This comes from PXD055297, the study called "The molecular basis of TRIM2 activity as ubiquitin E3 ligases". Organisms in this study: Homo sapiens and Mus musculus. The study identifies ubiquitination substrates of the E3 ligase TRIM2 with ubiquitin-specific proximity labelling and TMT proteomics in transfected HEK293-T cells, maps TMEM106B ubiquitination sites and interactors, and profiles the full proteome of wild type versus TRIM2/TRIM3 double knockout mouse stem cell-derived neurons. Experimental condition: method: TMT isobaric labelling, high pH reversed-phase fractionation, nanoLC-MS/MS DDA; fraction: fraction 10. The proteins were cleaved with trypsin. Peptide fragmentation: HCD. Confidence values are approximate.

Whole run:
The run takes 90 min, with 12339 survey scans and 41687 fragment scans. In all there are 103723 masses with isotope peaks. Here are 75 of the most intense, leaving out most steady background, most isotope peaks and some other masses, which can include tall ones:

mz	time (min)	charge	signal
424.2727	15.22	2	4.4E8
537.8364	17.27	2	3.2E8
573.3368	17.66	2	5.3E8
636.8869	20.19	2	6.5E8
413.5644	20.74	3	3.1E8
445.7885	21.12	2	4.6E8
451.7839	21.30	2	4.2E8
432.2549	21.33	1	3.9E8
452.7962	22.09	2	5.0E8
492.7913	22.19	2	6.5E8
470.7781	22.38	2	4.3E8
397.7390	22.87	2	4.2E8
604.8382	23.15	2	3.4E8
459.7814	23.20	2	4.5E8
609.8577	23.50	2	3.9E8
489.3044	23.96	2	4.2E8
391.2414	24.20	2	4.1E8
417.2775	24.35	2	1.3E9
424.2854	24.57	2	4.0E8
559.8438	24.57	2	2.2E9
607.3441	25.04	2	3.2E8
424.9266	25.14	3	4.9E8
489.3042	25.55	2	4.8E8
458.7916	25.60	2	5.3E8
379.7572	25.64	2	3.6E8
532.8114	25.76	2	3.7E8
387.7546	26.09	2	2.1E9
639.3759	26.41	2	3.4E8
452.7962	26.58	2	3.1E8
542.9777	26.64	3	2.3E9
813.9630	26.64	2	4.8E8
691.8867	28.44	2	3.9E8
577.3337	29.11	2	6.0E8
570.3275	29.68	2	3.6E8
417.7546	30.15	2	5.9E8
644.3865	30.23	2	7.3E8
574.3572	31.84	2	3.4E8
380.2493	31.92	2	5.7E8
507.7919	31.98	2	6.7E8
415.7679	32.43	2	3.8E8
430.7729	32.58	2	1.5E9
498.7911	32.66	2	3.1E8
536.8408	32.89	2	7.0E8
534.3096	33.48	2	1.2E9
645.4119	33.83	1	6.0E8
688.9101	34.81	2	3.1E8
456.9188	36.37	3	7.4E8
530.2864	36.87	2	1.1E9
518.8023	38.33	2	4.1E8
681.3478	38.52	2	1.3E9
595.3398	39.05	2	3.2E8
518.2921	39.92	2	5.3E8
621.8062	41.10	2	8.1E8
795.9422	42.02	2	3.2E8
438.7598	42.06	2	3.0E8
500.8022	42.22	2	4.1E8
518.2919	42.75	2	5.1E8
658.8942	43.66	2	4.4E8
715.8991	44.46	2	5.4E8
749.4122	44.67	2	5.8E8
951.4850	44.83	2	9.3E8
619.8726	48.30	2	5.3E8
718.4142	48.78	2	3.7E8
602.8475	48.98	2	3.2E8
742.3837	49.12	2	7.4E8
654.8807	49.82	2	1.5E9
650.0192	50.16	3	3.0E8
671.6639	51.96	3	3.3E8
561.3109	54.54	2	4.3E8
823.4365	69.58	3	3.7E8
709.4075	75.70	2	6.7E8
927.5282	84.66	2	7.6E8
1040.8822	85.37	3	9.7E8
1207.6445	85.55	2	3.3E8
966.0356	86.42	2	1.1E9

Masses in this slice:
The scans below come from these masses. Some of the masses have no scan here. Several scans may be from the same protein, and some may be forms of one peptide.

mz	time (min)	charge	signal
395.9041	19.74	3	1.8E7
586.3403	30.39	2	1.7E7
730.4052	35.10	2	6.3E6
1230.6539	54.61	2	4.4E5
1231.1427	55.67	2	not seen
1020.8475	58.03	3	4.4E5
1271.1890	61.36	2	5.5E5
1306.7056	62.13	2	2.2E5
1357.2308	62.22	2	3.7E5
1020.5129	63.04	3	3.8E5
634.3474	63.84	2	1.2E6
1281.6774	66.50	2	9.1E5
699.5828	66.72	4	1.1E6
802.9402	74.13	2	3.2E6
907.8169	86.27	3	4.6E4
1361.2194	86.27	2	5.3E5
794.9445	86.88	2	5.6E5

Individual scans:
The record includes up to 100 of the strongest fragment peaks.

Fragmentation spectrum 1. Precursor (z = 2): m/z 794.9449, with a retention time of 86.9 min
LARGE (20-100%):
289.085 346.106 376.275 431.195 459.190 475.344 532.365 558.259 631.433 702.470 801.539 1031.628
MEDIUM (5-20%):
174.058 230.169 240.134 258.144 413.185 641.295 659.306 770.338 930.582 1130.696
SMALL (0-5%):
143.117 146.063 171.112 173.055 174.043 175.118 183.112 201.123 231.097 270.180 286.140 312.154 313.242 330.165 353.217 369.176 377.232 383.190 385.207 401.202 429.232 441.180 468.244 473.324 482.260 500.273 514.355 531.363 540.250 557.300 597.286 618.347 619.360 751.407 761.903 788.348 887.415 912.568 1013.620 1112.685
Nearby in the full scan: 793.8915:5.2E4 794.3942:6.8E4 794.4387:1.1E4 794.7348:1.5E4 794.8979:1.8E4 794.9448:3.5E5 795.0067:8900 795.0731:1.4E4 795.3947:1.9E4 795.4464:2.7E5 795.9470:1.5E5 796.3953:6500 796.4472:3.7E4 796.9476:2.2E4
Sequences that fit: {"(ac)-MDGIVTEVAVGVK(tmt)": "99%"}
Matched peaks:
376.275 → y1
475.344 → y2
532.365 → y3
631.433 → y4
702.470 → y5
801.539 → y6
930.582 → y7
1031.628 → y8
1130.696 → y9
174.058 → b1
289.085 → b2
346.106 → b3
459.190 → b4
558.259 → b5
659.306 → b6
788.348 → b7
887.415 → b8
514.355 → y3-H2O
912.568 → y7-H2O
1013.620 → y8-H2O
1112.685 → y9-H2O
441.180 → b4-H2O
540.250 → b5-H2O
641.295 → b6-H2O
770.338 → b7-H2O
146.063 → a1
431.195 → a4
143.117 → internal GI-CO
171.112 → internal GI
173.055 → internal DG
183.112 → internal VT-H2O
201.123 → internal VT
231.097 → internal TE
270.180 → internal GIV
286.140 → internal DGI
312.154 → internal VTE-H2O
330.165 → internal VTE
385.207 → internal DGIV
401.202 → internal TEVA
429.232 → internal VTEV
230.169 → tag ion

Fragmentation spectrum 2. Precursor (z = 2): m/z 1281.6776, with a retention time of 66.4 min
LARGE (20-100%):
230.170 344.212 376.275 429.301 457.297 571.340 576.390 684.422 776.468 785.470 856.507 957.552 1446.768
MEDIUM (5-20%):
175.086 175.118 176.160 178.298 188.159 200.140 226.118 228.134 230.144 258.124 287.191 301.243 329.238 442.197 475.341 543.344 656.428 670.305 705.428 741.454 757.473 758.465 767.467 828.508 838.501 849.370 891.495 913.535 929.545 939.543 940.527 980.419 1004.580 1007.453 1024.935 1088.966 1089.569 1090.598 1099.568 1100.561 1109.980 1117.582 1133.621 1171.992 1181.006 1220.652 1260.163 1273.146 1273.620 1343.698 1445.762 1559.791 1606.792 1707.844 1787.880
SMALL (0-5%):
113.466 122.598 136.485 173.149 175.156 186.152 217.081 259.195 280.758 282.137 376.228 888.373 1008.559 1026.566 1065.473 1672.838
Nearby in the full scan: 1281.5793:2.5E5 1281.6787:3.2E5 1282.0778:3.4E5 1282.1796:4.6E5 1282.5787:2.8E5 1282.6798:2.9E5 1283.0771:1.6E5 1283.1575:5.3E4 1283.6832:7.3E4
Sequences that fit: {"(tmt)-GGINLTATC(cam)PQSELDAETVK(tmt)": "99%"}
Matched peaks:
376.275 → y1
475.341 → y2
576.390 → y3
705.428 → y4
776.468 → y5
891.495 → y6
1004.580 → y7
1133.621 → y8
1220.652 → y9
1445.762 → y11
287.191 → b1
344.212 → b2
457.297 → b3
571.340 → b4
684.422 → b5
785.470 → b6
856.507 → b7
957.552 → b8
1117.582 → b9
758.465 → y5-H2O
838.501 → b7-H2O
939.543 → b8-H2O
940.527 → b8-NH3
1099.568 → b9-H2O
1100.561 → b9-NH3
259.195 → a1
429.301 → a3
543.344 → a4
656.428 → a5
757.473 → a6
828.508 → a7
200.140 → internal IN-CO
217.081 → internal SE
226.118 → internal PQ
228.134 → internal IN
670.305 → internal PQSELD
230.170 → tag ion
1446.768 → y11 iso1

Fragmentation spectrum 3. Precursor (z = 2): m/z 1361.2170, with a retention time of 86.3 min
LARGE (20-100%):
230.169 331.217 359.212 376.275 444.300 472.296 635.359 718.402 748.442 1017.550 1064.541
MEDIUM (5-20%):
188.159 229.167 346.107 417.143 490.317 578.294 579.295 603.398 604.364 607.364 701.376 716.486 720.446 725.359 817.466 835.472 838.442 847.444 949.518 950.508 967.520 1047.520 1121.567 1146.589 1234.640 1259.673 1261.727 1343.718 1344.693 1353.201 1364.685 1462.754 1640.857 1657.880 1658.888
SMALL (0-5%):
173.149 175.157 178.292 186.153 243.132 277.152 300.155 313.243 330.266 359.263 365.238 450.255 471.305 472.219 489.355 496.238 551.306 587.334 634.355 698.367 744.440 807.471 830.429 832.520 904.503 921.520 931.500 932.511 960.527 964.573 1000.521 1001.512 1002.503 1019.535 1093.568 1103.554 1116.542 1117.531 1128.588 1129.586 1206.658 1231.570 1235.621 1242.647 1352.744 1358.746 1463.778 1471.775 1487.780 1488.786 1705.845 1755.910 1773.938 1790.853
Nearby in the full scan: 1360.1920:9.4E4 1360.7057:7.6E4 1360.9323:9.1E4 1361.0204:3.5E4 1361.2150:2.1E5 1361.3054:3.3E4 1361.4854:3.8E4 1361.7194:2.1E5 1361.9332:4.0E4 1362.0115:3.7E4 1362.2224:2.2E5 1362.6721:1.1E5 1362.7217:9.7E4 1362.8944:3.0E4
Sequences that fit: {"(tmt)-ELYLSNN(deam)GIEVIEGLENNNK(tmt)": "99%"}
Matched peaks:
376.275 → y1
490.317 → y2
604.364 → y3
718.402 → y4
847.444 → y5
960.527 → y6
1017.550 → y7
1146.589 → y8
1259.673 → y9
1358.746 → y10
1487.780 → y11
1657.880 → y13
359.212 → b1
472.296 → b2
635.359 → b3
748.442 → b4
835.472 → b5
949.518 → b6
1064.541 → b7
1121.567 → b8
1234.640 → b9
1462.754 → b11
587.334 → y3-NH3
701.376 → y4-NH3
1000.521 → y7-NH3
1128.588 → y8-H2O
1242.647 → y9-NH3
1640.857 → y13-NH3
1755.910 → y14-NH3
817.466 → b5-H2O
931.500 → b6-H2O
1047.520 → b7-NH3
1103.554 → b8-H2O
331.217 → a1
444.300 → a2
607.364 → a3
720.446 → a4
921.520 → a6
1093.568 → a8
1206.658 → a9
243.132 → internal IE
277.152 → internal LY
300.155 → internal GIE
230.169 → tag ion
932.511 → b6-H2O iso1
1658.888 → y13 iso1

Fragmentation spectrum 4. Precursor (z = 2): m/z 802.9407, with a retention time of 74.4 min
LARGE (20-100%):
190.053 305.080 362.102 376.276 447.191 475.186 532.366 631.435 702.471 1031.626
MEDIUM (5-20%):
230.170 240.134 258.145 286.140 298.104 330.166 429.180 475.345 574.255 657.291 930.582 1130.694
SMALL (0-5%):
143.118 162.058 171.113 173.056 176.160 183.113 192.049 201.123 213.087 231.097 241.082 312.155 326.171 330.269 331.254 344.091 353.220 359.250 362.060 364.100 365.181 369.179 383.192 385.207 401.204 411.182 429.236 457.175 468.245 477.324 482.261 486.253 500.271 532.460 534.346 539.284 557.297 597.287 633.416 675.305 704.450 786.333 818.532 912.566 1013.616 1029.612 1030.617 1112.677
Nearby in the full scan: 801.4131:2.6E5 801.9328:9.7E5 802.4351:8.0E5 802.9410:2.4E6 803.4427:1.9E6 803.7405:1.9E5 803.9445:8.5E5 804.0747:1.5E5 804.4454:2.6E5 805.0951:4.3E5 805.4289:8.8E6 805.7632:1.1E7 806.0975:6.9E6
Against scan 1, this peptide measures about 15.99 Da heavier. Shared peaks include scan 1's y1, y2, y3, y4, y5, y7, y8 and y9. Shifted by that mass: scan 1's b1 to 190.053, b2 to 305.080, b3 to 362.102, b4 to 475.186, b5 to 574.255.
Sequences that fit: {"(ac)-M(ox)DGIVTEVAVGVK(tmt)": "99%"}
Matched peaks:
376.276 → y1
475.345 → y2
532.366 → y3
631.435 → y4
702.471 → y5
930.582 → y7
1031.626 → y8
1130.694 → y9
190.053 → b1
305.080 → b2
362.102 → b3
475.186 → b4
574.255 → b5
675.305 → b6
359.250 → y1-NH3
912.566 → y7-H2O
1013.616 → y8-H2O
241.082 → b2-CH4SO
298.104 → b3-CH4SO
344.091 → b3-H2O
457.175 → b4-H2O
657.291 → b6-H2O
786.333 → b7-H2O
162.058 → a1
447.191 → a4
143.118 → internal GI-CO
171.113 → internal GI
173.056 → internal DG
183.113 → internal VT-H2O
201.123 → internal VT
213.087 → internal TE-H2O
231.097 → internal TE
286.140 → internal DGI
312.155 → internal VTE-H2O
330.166 → internal VTE
385.207 → internal DGIV
401.204 → internal TEVA
429.236 → internal VTEV
230.170 → tag ion

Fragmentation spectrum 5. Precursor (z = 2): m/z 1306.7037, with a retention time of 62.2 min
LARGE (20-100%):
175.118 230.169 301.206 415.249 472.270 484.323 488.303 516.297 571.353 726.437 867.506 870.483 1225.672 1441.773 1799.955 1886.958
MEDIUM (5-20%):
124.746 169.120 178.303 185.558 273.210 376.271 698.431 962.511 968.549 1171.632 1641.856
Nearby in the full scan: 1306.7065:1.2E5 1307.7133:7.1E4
Sequences that fit: {"(tmt)-ANTPLSGTTVSESAVTPAQSPVLR": "99%"}
Matched peaks:
175.118 → y1
484.323 → y4
571.353 → y5
867.506 → y8
968.549 → y9
1225.672 → y12
1441.773 → y14
1641.856 → y16
1799.955 → y18
1886.958 → y19
301.206 → b1
415.249 → b2
516.297 → b3
726.437 → b5
870.483 → b7
1171.632 → b10
273.210 → a1
488.303 → a3
230.169 → tag ion

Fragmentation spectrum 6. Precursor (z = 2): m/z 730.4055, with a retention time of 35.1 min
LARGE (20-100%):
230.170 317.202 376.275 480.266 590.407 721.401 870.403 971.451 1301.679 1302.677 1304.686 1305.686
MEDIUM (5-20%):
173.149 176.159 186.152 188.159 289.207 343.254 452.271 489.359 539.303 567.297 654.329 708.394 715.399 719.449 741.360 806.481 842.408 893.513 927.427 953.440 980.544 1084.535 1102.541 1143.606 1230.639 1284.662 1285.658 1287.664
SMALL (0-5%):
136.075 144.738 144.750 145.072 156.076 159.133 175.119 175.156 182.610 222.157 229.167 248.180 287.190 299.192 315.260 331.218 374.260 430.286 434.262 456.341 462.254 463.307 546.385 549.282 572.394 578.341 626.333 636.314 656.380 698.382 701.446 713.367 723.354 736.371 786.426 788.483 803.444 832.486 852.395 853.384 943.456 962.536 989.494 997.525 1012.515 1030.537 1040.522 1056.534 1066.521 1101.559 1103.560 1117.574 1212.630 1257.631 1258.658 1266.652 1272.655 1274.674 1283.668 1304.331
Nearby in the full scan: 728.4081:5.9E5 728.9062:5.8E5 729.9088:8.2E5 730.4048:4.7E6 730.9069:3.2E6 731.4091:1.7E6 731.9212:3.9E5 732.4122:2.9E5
Sequences that fit: {"(tmt)-SYSSSETLK(tmt)": "99%"}
Matched peaks:
376.275 → y1
489.359 → y2
590.407 → y3
719.449 → y4
806.481 → y5
893.513 → y6
980.544 → y7
1143.606 → y8
317.202 → b1
480.266 → b2
567.297 → b3
654.329 → b4
741.360 → b5
870.403 → b6
971.451 → b7
1084.535 → b8
572.394 → y3-H2O
701.446 → y4-H2O
962.536 → y7-H2O
462.254 → b2-H2O
549.282 → b3-H2O
636.314 → b4-H2O
723.354 → b5-H2O
852.395 → b6-H2O
953.440 → b7-H2O
1066.521 → b8-H2O
289.207 → a1
452.271 → a2
539.303 → a3
626.333 → a4
713.367 → a5
842.408 → a6
943.456 → a7
1056.534 → a8
721.401 → p-H2O^2
136.075 → imm. Y
230.170 → tag ion

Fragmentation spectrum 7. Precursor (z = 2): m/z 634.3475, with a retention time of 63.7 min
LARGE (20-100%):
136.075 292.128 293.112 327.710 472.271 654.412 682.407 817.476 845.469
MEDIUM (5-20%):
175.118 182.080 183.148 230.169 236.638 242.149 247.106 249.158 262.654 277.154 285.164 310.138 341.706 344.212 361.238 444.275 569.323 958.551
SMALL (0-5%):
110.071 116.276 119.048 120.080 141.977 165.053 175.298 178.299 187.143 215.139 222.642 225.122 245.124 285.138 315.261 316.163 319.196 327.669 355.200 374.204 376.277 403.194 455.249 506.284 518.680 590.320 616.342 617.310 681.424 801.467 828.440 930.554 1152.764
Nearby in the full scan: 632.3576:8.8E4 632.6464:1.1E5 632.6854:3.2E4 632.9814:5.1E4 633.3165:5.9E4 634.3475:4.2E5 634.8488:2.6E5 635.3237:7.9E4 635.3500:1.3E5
Sequences that fit: {"(tmt)-NQPIYIQY": "99%"}
Matched peaks:
182.080 → y1
310.138 → y2
344.212 → b1
472.271 → b2
569.323 → b3
682.407 → b4
845.469 → b5
958.551 → b6
292.128 → y2-H2O
293.112 → y2-NH3
828.440 → b5-NH3
444.275 → a2
654.412 → a4
817.476 → a5
930.554 → a6
242.149 → internal IQ
249.158 → internal IY-CO
277.154 → internal IY
374.204 → internal PIY
136.075 → imm. Y
230.169 → tag ion

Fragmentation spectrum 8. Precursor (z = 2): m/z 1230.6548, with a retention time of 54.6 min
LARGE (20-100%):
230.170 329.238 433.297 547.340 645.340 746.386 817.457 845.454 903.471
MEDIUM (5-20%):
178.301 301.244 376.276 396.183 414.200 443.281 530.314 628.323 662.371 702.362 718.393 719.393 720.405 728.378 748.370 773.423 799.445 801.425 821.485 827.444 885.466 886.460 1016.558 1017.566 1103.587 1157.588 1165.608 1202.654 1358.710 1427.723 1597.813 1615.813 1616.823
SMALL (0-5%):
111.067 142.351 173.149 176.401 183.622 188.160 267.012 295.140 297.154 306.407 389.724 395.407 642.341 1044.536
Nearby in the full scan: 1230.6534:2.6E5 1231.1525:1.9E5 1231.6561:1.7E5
Sequences that fit: {"(tmt)-VNSDTVPTNTVSLPSGDNGK(tmt)": "99%"}
Matched peaks:
376.276 → y1
433.297 → y2
547.340 → y3
662.371 → y4
719.393 → y5
903.471 → y7
1016.558 → y8
1103.587 → y9
1202.654 → y10
329.238 → b1
443.281 → b2
530.314 → b3
645.340 → b4
746.386 → b5
845.454 → b6
1157.588 → b9
702.362 → y5-NH3
885.466 → y7-H2O
728.378 → b5-H2O
827.444 → b6-H2O
1427.723 → b12-NH3
301.244 → a1
718.393 → a5
817.457 → a6
414.200 → internal PTNT
230.170 → tag ion
1017.566 → y8 iso1

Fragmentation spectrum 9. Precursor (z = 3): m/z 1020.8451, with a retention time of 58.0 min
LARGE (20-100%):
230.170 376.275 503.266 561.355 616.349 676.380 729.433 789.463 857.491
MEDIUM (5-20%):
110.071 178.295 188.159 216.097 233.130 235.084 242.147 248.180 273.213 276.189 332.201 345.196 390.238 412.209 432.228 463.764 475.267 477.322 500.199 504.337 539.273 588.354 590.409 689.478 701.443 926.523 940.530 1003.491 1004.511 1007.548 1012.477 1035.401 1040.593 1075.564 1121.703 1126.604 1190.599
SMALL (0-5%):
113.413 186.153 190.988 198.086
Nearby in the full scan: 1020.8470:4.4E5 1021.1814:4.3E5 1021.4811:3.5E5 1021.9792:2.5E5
Sequences that fit: {"(tmt)-DSALIQM(ox)ADGNQSQLAMNHLN(deam)GQK(tmt) as its M+1 isotope": "90%"}
Matched peaks:
376.275 → y1
504.337 → y2
561.355 → y3
676.380 → y4
789.463 → y5
926.523 → y6
463.764 → y6^2
345.196 → b1
432.228 → b2
503.266 → b3
616.349 → b4
729.433 → b5
857.491 → b6
1075.564 → b8
1190.599 → b9
940.530 → b7-CH4SO
475.267 → a3
588.354 → a4
701.443 → a5
198.086 → internal QS-H2O
216.097 → internal QS
242.147 → internal IQ
110.071 → imm. H
230.170 → tag ion

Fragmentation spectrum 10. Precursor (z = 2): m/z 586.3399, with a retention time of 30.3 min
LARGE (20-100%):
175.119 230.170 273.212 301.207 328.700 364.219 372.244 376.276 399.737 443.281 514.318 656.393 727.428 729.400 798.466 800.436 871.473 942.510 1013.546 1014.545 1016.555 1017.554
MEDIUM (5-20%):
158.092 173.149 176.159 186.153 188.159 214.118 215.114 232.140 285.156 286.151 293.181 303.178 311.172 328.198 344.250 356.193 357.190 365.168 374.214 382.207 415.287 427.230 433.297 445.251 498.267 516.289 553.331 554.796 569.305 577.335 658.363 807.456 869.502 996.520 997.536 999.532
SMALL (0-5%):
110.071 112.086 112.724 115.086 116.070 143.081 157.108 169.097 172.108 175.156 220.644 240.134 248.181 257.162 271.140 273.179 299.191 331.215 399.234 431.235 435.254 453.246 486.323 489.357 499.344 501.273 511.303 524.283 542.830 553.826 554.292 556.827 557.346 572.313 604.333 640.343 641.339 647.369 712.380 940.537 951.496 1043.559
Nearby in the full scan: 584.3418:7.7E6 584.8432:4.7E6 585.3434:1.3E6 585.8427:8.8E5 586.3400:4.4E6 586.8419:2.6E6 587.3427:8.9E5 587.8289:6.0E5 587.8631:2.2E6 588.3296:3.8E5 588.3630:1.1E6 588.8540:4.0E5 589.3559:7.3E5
Sequences that fit: {"(tmt)-AAAAAAAAAAGR": "99%"}
Matched peaks:
175.119 → y1
232.140 → y2
303.178 → y3
374.214 → y4
445.251 → y5
516.289 → y6
658.363 → y8
729.400 → y9
800.436 → y10
871.473 → y11
301.207 → b1
372.244 → b2
443.281 → b3
514.318 → b4
656.393 → b6
727.428 → b7
798.466 → b8
869.502 → b9
940.537 → b10
157.108 → y1-H2O
158.092 → y1-NH3
215.114 → y2-NH3
286.151 → y3-NH3
357.190 → y4-NH3
641.339 → y8-NH3
273.212 → a1
344.250 → a2
415.287 → a3
486.323 → a4
577.335 → p-H2O^2
115.086 → internal AA-CO
143.081 → internal AA
214.118 → internal AAA
271.140 → internal AAAG
285.156 → internal AAAA
112.086 → imm. R-NH3
230.170 → tag ion

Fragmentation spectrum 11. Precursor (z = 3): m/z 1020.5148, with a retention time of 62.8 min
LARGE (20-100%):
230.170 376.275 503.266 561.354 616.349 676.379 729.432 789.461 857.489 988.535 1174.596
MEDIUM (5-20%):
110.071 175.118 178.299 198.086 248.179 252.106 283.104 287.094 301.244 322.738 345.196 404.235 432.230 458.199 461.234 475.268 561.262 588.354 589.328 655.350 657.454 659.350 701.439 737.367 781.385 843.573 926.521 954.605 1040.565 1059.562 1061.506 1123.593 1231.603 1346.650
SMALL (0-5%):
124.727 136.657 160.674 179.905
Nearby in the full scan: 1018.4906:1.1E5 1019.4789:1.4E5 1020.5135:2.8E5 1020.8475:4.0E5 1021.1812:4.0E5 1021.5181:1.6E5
Sequences that fit: {"(tmt)-DSALIQMADGNQSQLAM(ox)NHLN(deam)GQK(tmt)": "99%"}
Matched peaks:
376.275 → y1
561.354 → y3
676.379 → y4
789.461 → y5
926.521 → y6
1040.565 → y7
345.196 → b1
432.230 → b2
503.266 → b3
616.349 → b4
729.432 → b5
857.489 → b6
988.535 → b7
1059.562 → b8
1174.596 → b9
1231.603 → b10
659.350 → y4-NH3
404.235 → a2
475.268 → a3
588.354 → a4
701.439 → a5
458.199 → internal NQSQ
110.071 → imm. H
230.170 → tag ion

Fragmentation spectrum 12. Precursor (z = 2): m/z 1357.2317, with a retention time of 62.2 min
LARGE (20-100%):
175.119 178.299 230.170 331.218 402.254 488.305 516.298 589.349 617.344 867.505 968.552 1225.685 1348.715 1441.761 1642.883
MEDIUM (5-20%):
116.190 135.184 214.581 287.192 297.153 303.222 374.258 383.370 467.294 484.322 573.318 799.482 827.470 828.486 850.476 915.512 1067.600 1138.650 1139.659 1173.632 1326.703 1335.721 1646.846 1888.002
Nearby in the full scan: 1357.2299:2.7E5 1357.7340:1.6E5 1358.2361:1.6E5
Against scan 5, the neutral mass is about 101.06 Da heavier. Shared peaks include that scan's y1, y4, y8, y9, y12 and y14. Shifted by that mass: that scan's b1 to 402.254 (b2 here), b2 to 516.298 (b3 here), b3 to 617.344 (b4 here).
Sequences that fit: {"(tmt)-TANTPLSGTTVSESAVTPAQSPVLR": "99%"}
Matched peaks:
175.119 → y1
484.322 → y4
867.505 → y8
968.552 → y9
1138.650 → y11
1225.685 → y12
1441.761 → y14
331.218 → b1
402.254 → b2
516.298 → b3
617.344 → b4
827.470 → b6
1173.632 → b10
1646.846 → b15
467.294 → y4-NH3
850.476 → y8-NH3
303.222 → a1
374.258 → a2
488.305 → a3
589.349 → a4
799.482 → a6
1348.715 → p-NH3^2
297.153 → internal PAQ
230.170 → tag ion
1139.659 → y11 iso1

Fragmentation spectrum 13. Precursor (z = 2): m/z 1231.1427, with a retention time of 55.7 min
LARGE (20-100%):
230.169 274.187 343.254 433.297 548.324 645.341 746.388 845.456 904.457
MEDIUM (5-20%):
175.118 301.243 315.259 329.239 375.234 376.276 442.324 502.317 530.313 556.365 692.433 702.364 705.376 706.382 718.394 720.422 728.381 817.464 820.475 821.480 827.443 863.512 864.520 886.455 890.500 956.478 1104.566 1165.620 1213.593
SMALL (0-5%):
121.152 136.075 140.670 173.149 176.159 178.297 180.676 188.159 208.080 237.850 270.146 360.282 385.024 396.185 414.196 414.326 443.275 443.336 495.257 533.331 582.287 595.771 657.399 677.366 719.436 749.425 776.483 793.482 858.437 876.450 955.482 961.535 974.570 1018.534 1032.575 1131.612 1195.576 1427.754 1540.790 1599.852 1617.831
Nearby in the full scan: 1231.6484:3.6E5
Against scan 8, this peptide measures about 0.98 Da heavier. Shared peaks include scan 8's b1, b3, b4, b5, b6, y1 and y2. Moved by the same mass: scan 8's y3 to 548.324, y7 to 904.457, y9 to 1104.566.
Sequences that fit: {"(tmt)-VNSDTVPTNTVSLPSGDN(deam)GK(tmt)": "99%"}
Matched peaks:
376.276 → y1
433.297 → y2
548.324 → y3
904.457 → y7
1104.566 → y9
329.239 → b1
530.313 → b3
645.341 → b4
746.388 → b5
845.456 → b6
702.364 → y5-H2O
886.455 → y7-H2O
728.381 → b5-H2O
827.443 → b6-H2O
301.243 → a1
502.317 → a3
718.394 → a5
817.464 → a6
414.196 → internal PTNT
230.169 → tag ion

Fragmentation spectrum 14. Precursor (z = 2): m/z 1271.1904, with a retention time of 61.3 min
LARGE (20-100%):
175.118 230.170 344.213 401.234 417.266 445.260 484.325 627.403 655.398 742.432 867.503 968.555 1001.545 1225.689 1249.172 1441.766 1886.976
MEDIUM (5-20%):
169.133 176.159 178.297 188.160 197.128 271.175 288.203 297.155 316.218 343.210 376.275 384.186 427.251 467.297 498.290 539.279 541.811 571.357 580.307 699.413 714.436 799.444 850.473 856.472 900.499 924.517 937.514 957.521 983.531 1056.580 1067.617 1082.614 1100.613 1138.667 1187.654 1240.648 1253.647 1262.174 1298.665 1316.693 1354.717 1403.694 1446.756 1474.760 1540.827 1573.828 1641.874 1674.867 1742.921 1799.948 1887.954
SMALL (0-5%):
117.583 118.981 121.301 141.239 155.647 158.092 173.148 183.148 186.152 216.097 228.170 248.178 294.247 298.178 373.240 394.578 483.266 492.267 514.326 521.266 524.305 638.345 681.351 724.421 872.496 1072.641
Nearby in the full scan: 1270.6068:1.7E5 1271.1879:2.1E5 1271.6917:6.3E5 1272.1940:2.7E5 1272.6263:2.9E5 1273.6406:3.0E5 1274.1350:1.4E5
Compared with scan 5, the neutral mass is about 71.03 Da lighter. The peaks in common include that scan's y5, y8, y9, y12, y14, y16, y18 and y19. Shifted by that mass: that scan's b3 to 445.260 (b2 here), b5 to 655.398 (b4 here), b7 to 799.444 (b6 here), b10 to 1100.613 (b9 here).
Sequences that fit: {"(tmt)-NTPLSGTTVSESAVTPAQSPVLR": "99%"}
Matched peaks:
175.118 → y1
288.203 → y2
484.325 → y4
571.357 → y5
699.413 → y6
867.503 → y8
968.555 → y9
1067.617 → y10
1138.667 → y11
1225.689 → y12
1354.717 → y13
1441.766 → y14
1540.827 → y15
1641.874 → y16
1742.921 → y17
1799.948 → y18
1886.976 → y19
344.213 → b1
445.260 → b2
655.398 → b4
742.432 → b5
799.444 → b6
900.499 → b7
1001.545 → b8
1100.613 → b9
1187.654 → b10
1316.693 → b11
1474.760 → b13
1573.828 → b14
1674.867 → b15
158.092 → y1-NH3
271.175 → y2-NH3
467.297 → y4-NH3
850.473 → y8-NH3
427.251 → b2-H2O
524.305 → b3-H2O
724.421 → b5-H2O
983.531 → b8-H2O
1082.614 → b9-H2O
1298.665 → b11-H2O
316.218 → a1
417.266 → a2
627.403 → a4
714.436 → a5
1446.756 → a13
1262.174 → p-H2O^2
169.133 → internal PV-CO
197.128 → internal PV
216.097 → internal QS
297.155 → internal PAQ
298.178 → internal PLS
384.186 → internal PAQS
580.307 → internal PAQSPV
230.170 → tag ion

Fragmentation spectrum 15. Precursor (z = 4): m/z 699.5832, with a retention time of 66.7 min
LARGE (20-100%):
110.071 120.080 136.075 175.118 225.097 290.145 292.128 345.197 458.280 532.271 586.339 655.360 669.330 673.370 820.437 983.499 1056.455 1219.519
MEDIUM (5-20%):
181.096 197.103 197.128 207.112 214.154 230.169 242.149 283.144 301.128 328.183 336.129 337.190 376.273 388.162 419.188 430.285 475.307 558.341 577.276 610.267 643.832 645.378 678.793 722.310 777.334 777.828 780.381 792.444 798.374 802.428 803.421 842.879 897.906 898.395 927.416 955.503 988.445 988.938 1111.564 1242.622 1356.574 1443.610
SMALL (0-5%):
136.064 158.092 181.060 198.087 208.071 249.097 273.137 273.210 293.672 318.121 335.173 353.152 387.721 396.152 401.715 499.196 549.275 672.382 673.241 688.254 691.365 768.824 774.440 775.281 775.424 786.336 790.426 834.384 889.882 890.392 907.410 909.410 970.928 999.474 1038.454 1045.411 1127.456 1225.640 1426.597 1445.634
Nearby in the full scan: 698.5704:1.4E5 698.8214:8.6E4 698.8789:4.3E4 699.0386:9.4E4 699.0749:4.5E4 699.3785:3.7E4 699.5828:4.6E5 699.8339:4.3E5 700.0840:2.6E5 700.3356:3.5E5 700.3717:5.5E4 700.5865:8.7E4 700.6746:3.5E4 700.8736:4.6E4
Sequences that fit: {"(tmt)-DLQSFYQLQSHYEEEHLEDR": "99%"}
Matched peaks:
175.118 → y1
290.145 → y2
419.188 → y3
532.271 → y4
669.330 → y5
798.374 → y6
927.416 → y7
1056.455 → y8
1219.519 → y9
610.267 → y9^2
1356.574 → y10
678.793 → y10^2
1443.610 → y11
722.310 → y11^2
786.336 → y12^2
842.879 → y13^2
988.445 → y15^2
345.197 → b1
458.280 → b2
586.339 → b3
673.370 → b4
820.437 → b5
983.499 → b6
1111.564 → b7
999.474 → b14^2
158.092 → y1-NH3
909.410 → y7-H2O
1038.454 → y8-H2O
1426.597 → y11-NH3
777.334 → y12-H2O^2
777.828 → y12-NH3^2
897.906 → y14-H2O^2
898.395 → y14-NH3^2
655.360 → b4-H2O
802.428 → b5-H2O
780.381 → b11-NH3^2
430.285 → a2
558.341 → a3
645.378 → a4
792.444 → a5
955.503 → a6
197.103 → internal SH-CO
214.154 → internal LQ-CO
225.097 → internal SH
242.149 → internal LQ
292.128 → internal YQ
301.128 → internal HY
388.162 → internal SHY
396.152 → internal EEH
110.071 → imm. H
120.080 → imm. F
136.075 → imm. Y
230.169 → tag ion
988.938 → y15^2 iso1

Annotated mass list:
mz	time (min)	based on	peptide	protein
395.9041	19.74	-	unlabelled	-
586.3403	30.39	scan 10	(tmt)-AAAAAAAAAAGR	Ptbp2
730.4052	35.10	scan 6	(tmt)-SYSSSETLK(tmt)	Tenm3 (or a close relative)
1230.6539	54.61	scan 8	(tmt)-VNSDTVPTNTVSLPSGDNGK(tmt)	Tenm3
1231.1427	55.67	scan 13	(tmt)-VNSDTVPTNTVSLPSGDN(deam)GK(tmt)	Tenm3
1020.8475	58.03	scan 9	(tmt)-DSALIQM(ox)ADGNQSQLAMNHLN(deam)GQK(tmt) as its M+1 isotope	Ptbp2
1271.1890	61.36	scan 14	(tmt)-NTPLSGTTVSESAVTPAQSPVLR	Ptbp2
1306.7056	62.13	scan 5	(tmt)-ANTPLSGTTVSESAVTPAQSPVLR	Ptbp2
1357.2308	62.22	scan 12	(tmt)-TANTPLSGTTVSESAVTPAQSPVLR	Ptbp2
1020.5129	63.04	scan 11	(tmt)-DSALIQMADGNQSQLAM(ox)NHLN(deam)GQK(tmt)	Ptbp2
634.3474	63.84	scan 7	(tmt)-NQPIYIQY	Ptbp2
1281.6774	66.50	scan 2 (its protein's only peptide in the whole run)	(tmt)-GGINLTATC(cam)PQSELDAETVK(tmt)	Drg1 (rests on one peptide)
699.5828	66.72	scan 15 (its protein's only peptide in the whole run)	(tmt)-DLQSFYQLQSHYEEEHLEDR	Rbsn (rests on one peptide)
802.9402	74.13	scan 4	(ac)-M(ox)DGIVTEVAVGVK(tmt)	Ptbp2
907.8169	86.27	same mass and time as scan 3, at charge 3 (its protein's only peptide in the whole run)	(tmt)-ELYLSNN(deam)GIEVIEGLENNNK(tmt)	Ppp1r7 (rests on one peptide)
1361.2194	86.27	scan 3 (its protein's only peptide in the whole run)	(tmt)-ELYLSNN(deam)GIEVIEGLENNNK(tmt)	Ppp1r7 (rests on one peptide)
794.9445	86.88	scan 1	(ac)-MDGIVTEVAVGVK(tmt)	Ptbp2

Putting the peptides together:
- Scans 1, 4, 5, 7, 9, 10, 11, 12 and 14: 7 peptides of Polypyrimidine tract-binding protein 2 (Ptbp2, Q91Z31). These scans cover residues 1-13, 123-130, 158-182, 315-326 and 376-399 of its 531 residues.
- Scans 6, 8 and 13: 2 peptides of Teneurin-3 (Tenm3, Q9WTS6). These scans cover residues 40-48 and 353-372 of its 2715 residues. 1 of the peptides could also come from a close relative.